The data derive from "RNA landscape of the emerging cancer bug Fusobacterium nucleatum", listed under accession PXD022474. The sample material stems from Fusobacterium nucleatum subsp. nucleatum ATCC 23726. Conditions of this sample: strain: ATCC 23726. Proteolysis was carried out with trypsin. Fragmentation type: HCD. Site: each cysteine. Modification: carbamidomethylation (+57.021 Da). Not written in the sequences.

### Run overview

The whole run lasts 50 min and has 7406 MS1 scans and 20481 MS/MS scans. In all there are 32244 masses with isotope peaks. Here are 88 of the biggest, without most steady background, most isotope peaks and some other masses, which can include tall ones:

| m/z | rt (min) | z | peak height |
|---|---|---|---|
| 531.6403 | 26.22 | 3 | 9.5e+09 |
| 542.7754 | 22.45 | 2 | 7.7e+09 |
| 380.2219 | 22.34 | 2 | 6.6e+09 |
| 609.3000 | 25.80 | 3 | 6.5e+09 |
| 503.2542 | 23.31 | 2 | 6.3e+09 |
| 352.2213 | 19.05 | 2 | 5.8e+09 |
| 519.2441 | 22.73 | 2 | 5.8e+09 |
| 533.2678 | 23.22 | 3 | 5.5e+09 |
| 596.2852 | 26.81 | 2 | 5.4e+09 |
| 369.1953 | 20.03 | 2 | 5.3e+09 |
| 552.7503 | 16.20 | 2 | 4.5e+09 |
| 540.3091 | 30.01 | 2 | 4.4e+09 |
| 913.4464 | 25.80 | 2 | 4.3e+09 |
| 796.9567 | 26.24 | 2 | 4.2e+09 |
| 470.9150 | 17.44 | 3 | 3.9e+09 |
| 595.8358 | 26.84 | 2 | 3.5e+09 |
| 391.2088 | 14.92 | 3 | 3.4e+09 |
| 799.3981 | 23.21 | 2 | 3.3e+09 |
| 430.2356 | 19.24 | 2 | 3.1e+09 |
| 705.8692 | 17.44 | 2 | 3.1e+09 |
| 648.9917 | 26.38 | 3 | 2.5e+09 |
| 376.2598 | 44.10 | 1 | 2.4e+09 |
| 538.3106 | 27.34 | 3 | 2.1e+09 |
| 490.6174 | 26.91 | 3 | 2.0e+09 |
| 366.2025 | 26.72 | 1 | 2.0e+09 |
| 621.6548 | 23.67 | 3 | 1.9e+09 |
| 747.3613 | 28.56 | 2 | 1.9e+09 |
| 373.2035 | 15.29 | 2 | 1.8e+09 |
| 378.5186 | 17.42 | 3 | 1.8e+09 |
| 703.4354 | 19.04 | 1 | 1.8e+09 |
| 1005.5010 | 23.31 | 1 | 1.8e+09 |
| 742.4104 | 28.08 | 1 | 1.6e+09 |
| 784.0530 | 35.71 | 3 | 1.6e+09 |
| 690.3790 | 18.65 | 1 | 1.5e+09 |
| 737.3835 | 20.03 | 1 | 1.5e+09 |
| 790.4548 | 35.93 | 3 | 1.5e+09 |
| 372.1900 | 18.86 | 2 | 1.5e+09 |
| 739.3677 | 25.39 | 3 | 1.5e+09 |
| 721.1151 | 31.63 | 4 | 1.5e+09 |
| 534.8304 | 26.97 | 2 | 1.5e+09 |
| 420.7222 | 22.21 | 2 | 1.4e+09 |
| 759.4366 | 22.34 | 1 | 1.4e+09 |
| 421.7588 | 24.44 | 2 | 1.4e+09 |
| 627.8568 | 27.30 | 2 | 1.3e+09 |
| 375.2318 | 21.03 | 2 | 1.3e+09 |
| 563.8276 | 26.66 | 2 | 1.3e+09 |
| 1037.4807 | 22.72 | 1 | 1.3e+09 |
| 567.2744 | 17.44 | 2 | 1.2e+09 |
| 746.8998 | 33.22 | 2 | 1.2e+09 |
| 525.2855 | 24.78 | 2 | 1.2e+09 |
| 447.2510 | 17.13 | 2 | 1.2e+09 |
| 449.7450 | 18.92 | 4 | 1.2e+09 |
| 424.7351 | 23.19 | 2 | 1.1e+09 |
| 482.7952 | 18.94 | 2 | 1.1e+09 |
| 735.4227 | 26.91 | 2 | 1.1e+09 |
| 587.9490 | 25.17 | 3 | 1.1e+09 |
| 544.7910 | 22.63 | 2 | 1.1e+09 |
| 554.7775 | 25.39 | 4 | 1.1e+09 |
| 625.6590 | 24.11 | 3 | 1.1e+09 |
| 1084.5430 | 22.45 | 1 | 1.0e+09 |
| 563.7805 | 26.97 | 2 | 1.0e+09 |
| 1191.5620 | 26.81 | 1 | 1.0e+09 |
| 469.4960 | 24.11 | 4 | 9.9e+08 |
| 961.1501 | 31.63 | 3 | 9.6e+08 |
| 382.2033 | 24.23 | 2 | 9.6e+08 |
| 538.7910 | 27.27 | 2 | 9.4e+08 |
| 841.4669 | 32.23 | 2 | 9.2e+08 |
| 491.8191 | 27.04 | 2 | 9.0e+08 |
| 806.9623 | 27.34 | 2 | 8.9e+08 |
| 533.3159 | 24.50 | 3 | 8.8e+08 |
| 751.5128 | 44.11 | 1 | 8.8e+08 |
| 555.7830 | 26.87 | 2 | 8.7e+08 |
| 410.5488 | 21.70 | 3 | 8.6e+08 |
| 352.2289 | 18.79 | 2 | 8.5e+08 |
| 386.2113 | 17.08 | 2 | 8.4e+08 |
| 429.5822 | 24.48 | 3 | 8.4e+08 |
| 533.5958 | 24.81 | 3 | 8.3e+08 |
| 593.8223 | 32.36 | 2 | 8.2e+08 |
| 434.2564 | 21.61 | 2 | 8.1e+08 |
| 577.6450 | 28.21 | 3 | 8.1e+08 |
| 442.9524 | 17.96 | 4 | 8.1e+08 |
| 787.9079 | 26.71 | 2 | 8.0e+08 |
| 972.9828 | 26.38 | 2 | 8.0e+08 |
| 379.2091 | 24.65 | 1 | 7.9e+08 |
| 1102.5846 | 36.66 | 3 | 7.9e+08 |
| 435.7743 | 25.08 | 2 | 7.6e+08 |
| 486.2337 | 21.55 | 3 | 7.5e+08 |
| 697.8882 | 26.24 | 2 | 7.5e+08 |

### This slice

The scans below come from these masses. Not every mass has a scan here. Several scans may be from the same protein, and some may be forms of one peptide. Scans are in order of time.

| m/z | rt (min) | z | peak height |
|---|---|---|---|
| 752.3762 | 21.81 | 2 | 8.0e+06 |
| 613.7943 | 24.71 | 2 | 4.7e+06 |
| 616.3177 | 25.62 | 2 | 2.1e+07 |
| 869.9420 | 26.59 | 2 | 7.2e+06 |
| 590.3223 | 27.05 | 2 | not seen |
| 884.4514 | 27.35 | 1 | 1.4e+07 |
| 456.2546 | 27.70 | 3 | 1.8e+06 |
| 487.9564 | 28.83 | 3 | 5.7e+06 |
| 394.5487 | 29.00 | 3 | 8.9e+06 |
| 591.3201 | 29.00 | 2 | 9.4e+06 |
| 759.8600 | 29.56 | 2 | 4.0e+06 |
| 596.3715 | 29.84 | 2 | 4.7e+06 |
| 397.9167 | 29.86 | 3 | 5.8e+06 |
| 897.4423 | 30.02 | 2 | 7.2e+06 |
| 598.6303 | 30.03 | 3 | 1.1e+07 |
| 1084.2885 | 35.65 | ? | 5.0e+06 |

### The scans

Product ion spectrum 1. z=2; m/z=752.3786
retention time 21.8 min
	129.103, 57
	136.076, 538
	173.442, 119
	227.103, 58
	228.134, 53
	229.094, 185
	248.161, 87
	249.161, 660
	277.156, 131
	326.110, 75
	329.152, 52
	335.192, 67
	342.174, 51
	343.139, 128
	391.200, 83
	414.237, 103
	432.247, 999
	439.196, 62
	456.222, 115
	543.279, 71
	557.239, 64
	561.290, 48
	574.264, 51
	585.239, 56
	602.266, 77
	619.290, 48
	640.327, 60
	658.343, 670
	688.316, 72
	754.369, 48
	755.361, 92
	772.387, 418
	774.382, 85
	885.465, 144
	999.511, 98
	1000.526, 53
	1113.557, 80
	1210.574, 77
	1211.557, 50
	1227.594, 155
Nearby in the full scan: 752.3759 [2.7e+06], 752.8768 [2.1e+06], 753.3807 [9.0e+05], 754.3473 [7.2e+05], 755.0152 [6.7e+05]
Peak identities:
mz,ion
432.247,y4
658.343,y6
249.161,a2
136.076,Y immonium
772.387,y7
229.094,int NN
1227.594,y11
885.465,y8
277.156,b2
343.139,int NNN
456.222,int INNN
414.237,y4-H2O
999.511,y9
755.361,y7-NH3
248.161,y2
391.200,b3
1113.557,y10
602.266,b5-NH3
1210.574,y11-NH3
543.279,y5-H2O
335.192,y3
640.327,y6-H2O
227.103,int PE
129.103,y1-H2O
228.134,int IN
619.290,b5
754.369,y7-H2O
561.290,y5
Call: YINNNINPEPSTK [very high]

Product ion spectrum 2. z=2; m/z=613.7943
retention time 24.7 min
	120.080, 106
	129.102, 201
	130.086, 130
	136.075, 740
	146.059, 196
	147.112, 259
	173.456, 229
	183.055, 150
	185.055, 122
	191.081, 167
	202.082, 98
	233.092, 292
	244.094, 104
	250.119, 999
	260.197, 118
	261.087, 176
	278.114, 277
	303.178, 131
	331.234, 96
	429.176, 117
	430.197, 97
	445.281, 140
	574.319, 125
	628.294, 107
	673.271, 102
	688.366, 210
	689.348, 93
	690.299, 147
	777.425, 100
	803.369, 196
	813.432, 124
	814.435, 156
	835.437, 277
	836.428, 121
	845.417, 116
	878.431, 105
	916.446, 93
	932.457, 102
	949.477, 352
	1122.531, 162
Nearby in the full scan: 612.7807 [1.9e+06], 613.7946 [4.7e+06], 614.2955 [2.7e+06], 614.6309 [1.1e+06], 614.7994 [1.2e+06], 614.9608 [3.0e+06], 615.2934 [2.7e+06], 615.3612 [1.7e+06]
Peak identities:
mz,ion
250.119,a2
136.075,Y immonium
949.477,y8
278.114,b2
835.437,y7
147.112,y1
688.366,y6
129.102,y1-H2O
261.087,b2-NH3
445.281,y4
130.086,y1-NH3
574.319,y5
260.197,y2
429.176,int NENA
120.080,F immonium
244.094,int NE
932.457,y8-NH3
331.234,y3
Call: NYNFNENAIK [very high]

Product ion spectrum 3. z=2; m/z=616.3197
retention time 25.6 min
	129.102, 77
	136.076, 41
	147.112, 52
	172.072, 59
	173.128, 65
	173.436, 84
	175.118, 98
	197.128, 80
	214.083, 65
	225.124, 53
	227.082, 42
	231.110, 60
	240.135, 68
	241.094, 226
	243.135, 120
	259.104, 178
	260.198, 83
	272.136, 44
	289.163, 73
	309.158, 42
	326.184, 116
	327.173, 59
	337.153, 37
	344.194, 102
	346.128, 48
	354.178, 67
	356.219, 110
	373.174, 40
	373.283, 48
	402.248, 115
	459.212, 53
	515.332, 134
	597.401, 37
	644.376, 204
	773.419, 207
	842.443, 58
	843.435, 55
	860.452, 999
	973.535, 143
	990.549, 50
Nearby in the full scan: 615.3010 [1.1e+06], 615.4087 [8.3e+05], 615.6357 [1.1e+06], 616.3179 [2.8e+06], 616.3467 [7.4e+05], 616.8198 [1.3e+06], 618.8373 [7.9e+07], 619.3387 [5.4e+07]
Peak identities:
mz,ion
860.452,y7
241.094,b4-H2O
773.419,y6
644.376,y5
259.104,b4
973.535,y8
515.332,y4
243.135,int EI
402.248,y3
356.219,int EII
175.118,y1
289.163,y2
354.178,b5-H2O
231.110,a4
172.072,b3
842.443,y7-H2O
225.124,int EI-H2O
459.212,int ISEE
346.128,int SEE
272.136,y2-NH3
Call: GGGSISEEIINR [very high]

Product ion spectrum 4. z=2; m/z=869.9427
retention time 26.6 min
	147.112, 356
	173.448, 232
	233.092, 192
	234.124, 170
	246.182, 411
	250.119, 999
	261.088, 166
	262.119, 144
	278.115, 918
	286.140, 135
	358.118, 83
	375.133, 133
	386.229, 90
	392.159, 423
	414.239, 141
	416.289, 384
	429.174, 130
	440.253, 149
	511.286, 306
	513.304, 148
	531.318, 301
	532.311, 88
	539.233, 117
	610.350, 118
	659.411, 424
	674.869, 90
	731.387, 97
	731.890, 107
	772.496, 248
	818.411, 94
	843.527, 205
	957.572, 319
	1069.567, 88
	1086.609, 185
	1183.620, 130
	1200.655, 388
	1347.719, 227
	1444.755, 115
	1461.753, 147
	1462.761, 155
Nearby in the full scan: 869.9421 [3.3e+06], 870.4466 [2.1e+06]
Compared with scan 2, this peptide measures about 512.30 Da heavier. Recurring here: scan 2's b2 and y1. Moved by the same mass: that scan's y2 to 772.496 (y7 here), y3 to 843.527 (y8 here), y4 to 957.572 (y9 here), y5 to 1086.609 (y10 here), y6 to 1200.655 (y11 here).
Peak identities:
mz,ion
250.119,a2
278.115,b2
659.411,y6
392.159,b3
246.182,y2
1200.655,y11
416.289,y4
147.112,y1
957.572,y9
531.318,y5
772.496,y7
1347.719,y12
843.527,y8
1086.609,y10
234.124,int NF-CO
261.088,b2-NH3
1462.761,y13 isotope
513.304,y5-H2O
1461.753,y13
262.119,int NF
286.140,int DGI
375.133,b3-NH3
429.174,int NENA
1183.620,y11-NH3
539.233,b4
1444.755,y13-NH3
731.890,y13++ isotope
731.387,y13++
Call: NYNFNENAIKDGIVK [very high]

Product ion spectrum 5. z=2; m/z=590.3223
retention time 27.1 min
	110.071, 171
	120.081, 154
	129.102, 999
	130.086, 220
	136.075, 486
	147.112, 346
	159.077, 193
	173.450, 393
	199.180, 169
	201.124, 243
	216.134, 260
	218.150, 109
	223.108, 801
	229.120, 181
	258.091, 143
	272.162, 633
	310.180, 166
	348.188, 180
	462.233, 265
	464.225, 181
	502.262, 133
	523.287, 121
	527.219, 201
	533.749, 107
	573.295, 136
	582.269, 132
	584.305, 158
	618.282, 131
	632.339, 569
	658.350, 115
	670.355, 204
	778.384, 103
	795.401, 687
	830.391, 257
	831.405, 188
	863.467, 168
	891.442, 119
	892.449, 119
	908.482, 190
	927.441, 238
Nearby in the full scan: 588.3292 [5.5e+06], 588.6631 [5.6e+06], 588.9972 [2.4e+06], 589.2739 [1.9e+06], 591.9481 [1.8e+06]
Peak identities:
mz,ion
129.102,y1-H2O
795.401,y8
272.162,b3
632.339,y7
136.075,Y immonium
147.112,y1
462.233,y5
130.086,y1-NH3
159.077,b2
908.482,y9
348.188,y4
778.384,y8-NH3
Call: TGLIYGINGSGK [very high]

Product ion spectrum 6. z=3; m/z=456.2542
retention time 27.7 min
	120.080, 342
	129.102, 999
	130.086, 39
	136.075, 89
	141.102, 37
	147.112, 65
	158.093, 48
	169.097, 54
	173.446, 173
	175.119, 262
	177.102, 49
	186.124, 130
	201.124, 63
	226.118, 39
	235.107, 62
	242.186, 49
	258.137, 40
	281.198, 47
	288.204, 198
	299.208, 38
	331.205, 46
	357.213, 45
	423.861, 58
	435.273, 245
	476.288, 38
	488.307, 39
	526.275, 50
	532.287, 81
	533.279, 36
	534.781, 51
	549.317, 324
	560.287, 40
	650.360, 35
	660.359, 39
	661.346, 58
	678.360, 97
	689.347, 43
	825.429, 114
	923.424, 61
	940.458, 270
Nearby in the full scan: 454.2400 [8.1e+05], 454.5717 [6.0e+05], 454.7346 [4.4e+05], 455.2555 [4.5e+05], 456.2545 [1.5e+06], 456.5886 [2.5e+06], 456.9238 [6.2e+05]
Peak identities:
mz,ion
120.080,F immonium
549.317,y4
940.458,y7
175.119,y1
435.273,y3
288.204,y2
186.124,b2
825.429,y6
678.360,y5
532.287,y4-NH3
923.424,y7-NH3
169.097,b2-NH3
534.781,y8++
242.186,int KL
158.093,y1-NH3
281.198,b3-H2O
357.213,int LKD
299.208,b3
141.102,b3-H2O++
Call: GKLKDFENFLR [very high]

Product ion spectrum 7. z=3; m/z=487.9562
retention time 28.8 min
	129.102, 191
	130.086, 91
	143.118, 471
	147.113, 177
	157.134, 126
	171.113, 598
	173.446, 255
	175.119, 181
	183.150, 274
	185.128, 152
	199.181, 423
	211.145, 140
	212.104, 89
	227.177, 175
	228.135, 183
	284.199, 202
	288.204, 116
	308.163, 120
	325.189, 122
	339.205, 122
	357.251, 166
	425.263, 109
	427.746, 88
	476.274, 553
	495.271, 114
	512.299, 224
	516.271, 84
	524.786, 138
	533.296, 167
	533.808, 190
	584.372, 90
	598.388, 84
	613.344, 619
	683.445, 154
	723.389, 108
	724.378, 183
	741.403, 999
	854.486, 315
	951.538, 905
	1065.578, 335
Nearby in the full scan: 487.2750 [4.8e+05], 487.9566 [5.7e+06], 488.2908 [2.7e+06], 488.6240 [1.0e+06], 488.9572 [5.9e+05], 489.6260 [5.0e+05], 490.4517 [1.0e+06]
Peak identities:
mz,ion
741.403,y6
951.538,y8
613.344,y5
171.113,b2
476.274,y8++
143.118,a2
199.181,int LI-CO
1065.578,y9
854.486,y7
183.150,int PL-CO
512.299,y4
284.199,b3
724.378,y6-NH3
228.135,int IN
175.119,y1
227.177,int LI
533.296,y9++
185.128,int AL
211.145,int PL
524.786,y9-NH3++
157.134,int AL-CO
325.189,int INP
339.205,int PLQ
288.204,y2
495.271,y4-NH3
425.263,y3
723.389,y6-H2O
212.104,int NP
427.746,y7++
Call: VALINPLQTSHLR [very high]

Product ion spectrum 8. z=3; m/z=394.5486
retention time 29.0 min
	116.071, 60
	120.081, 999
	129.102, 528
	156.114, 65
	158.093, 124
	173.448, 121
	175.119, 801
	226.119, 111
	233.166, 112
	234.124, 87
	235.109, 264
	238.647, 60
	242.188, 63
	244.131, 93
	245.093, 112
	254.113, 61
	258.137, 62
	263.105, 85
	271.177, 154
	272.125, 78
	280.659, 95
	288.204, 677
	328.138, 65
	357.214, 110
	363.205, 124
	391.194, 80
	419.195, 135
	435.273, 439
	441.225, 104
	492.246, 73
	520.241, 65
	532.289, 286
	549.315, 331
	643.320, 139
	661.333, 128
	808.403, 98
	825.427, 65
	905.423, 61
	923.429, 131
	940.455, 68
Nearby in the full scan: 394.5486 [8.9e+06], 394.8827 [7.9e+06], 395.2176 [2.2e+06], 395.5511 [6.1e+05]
Against scan 6, the neutral mass is about 185.12 Da lighter. Recurring here: scan 6's y1, y2, y3, y4, y6 and y7.
Peak identities:
mz,ion
120.081,F immonium
175.119,y1
288.204,y2
435.273,y3
549.315,y4
532.289,y4-NH3
235.109,int DF-CO
271.177,y2-NH3
923.429,y7-NH3
661.333,y5-NH3
158.093,y1-NH3
357.214,b3
808.403,y6-NH3
244.131,b4-NH3++
263.105,int DF
940.455,y7
825.427,y6
520.241,int KDFE
242.188,b2
Call: LKDFENFLR [very high]

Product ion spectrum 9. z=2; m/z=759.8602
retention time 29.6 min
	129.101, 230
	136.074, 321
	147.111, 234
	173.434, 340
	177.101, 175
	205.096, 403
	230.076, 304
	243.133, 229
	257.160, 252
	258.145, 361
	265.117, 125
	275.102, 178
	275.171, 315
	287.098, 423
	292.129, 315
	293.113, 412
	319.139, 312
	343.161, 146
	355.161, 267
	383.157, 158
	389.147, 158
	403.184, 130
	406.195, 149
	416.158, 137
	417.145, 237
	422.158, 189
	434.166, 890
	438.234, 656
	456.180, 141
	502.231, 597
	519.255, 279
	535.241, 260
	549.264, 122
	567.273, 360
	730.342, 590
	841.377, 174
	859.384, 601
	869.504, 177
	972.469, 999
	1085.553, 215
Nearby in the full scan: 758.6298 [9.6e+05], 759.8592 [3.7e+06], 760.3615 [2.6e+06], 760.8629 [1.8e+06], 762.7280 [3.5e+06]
Peak identities:
mz,ion
972.469,y7
434.166,b4
438.234,y3
859.384,y6
730.342,y5
287.098,int GND
293.113,int EY
205.096,b2
258.145,y2-NH3
567.273,y4
136.074,Y immonium
275.171,y2
292.129,int YQ
319.139,b3
230.076,int ND
535.241,int LEYE
257.160,y2-H2O
417.145,b4-NH3
147.111,y1
129.101,y1-H2O
243.133,int LE
1085.553,y8
422.158,int EYE
275.102,int EY-H2O
177.101,a2
841.377,y6-H2O
406.195,int LEY
343.161,int NDI
416.158,b4-H2O
265.117,int EY-CO
549.264,y4-H2O
Call: FGNDILEYEYQK [very high]

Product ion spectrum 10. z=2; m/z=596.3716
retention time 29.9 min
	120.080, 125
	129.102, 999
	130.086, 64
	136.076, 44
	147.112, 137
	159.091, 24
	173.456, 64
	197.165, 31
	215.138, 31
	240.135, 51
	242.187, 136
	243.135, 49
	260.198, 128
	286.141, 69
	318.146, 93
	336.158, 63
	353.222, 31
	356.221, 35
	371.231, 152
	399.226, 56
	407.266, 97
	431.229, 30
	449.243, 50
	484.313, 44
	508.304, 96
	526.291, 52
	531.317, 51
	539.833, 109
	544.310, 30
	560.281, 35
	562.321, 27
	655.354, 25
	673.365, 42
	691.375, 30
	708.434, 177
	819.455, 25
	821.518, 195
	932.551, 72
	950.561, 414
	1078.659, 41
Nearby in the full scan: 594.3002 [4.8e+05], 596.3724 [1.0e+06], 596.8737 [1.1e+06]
Peak identities:
mz,ion
129.102,y1-H2O
950.561,y8
821.518,y7
708.434,y6
371.231,b3
147.112,y1
242.187,b2
260.198,y2
120.080,F immonium
539.833,y9++
407.266,y3
318.146,int STF-H2O
932.551,b8
130.086,y1-NH3
336.158,int STF
531.317,y9-NH3++
449.243,int ISTF
243.135,int EI
484.313,b4
1078.659,y9
356.221,int EII
353.222,b3-H2O
215.138,int EI-CO
Call: IKEIISTFLK [very high]

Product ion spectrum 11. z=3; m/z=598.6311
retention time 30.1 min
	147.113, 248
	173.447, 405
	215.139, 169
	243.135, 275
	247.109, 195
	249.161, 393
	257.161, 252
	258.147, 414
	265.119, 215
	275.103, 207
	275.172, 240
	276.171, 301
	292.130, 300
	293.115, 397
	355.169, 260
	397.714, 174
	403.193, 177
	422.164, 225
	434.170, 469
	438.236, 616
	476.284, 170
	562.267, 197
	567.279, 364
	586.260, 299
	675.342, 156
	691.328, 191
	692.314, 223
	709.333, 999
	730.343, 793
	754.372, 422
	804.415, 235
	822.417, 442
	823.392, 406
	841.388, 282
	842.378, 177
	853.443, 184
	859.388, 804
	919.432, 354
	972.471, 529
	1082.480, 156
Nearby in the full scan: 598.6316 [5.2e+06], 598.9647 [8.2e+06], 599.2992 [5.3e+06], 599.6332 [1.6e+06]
Relative to scan 9, the neutral mass is about 275.17 Da heavier. Recurring here: that scan's y1, y2, y3, y4, y5, y6 and y7. Shifted by that mass: scan 9's b4 to 709.333 (b6 here).
Peak identities:
mz,ion
709.333,b6
859.388,y6
730.343,y5
438.236,y3
972.471,y7
434.170,int FGND
822.417,b7
258.147,y2-NH3
293.115,int EY
567.279,y4
276.171,b2
292.130,int YQ
243.135,int LE
355.169,b6++
257.161,y2-H2O
147.113,y1
275.172,y2
265.119,int EY-CO
275.103,int EY-H2O
691.328,b6-H2O
215.139,int LE-CO
Call: FKFGNDILEYEYQK [very high]

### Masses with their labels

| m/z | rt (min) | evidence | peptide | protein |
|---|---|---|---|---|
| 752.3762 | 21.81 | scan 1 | YINNNINPEPSTK | Putative phage tail component domain protein (D5RDQ1) |
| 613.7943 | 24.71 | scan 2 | NYNFNENAIK | Putative phage tail component domain protein (D5RDQ1) |
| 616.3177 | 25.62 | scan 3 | GGGSISEEIINR | Putative phage tail component domain protein (D5RDQ1) |
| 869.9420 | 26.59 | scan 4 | NYNFNENAIKDGIVK | Putative phage tail component domain protein (D5RDQ1) |
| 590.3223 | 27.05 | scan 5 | TGLIYGINGSGK | Putative phage tail component domain protein (D5RDQ1) |
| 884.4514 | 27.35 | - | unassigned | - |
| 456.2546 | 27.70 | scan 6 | GKLKDFENFLR | Putative phage tail component domain protein (D5RDQ1) |
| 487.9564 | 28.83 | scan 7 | VALINPLQTSHLR | Transposase (D5R9Y8) |
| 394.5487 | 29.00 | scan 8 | LKDFENFLR | Putative phage tail component domain protein (D5RDQ1) |
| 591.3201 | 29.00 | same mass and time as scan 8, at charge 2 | LKDFENFLR | Putative phage tail component domain protein (D5RDQ1) |
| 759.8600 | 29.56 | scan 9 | FGNDILEYEYQK | Putative phage tail component domain protein (D5RDQ1) |
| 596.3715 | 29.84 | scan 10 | IKEIISTFLK | Putative phage tail component domain protein (D5RDQ1) |
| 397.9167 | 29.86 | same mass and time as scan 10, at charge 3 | IKEIISTFLK | Putative phage tail component domain protein (D5RDQ1) |
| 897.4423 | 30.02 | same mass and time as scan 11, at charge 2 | FKFGNDILEYEYQK | Putative phage tail component domain protein (D5RDQ1) |
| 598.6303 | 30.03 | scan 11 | FKFGNDILEYEYQK | Putative phage tail component domain protein (D5RDQ1) |
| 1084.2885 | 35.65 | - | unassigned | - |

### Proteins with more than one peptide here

- Scans 1, 2, 3, 4, 5, 6, 8, 9, 10 and 11: 10 peptides of Putative phage tail component domain protein (HMPREF0397_1336, D5RDQ1). These scans cover residues 26-52, 95-108, 160-172, 176-185 and 207-229 of its 370 residues.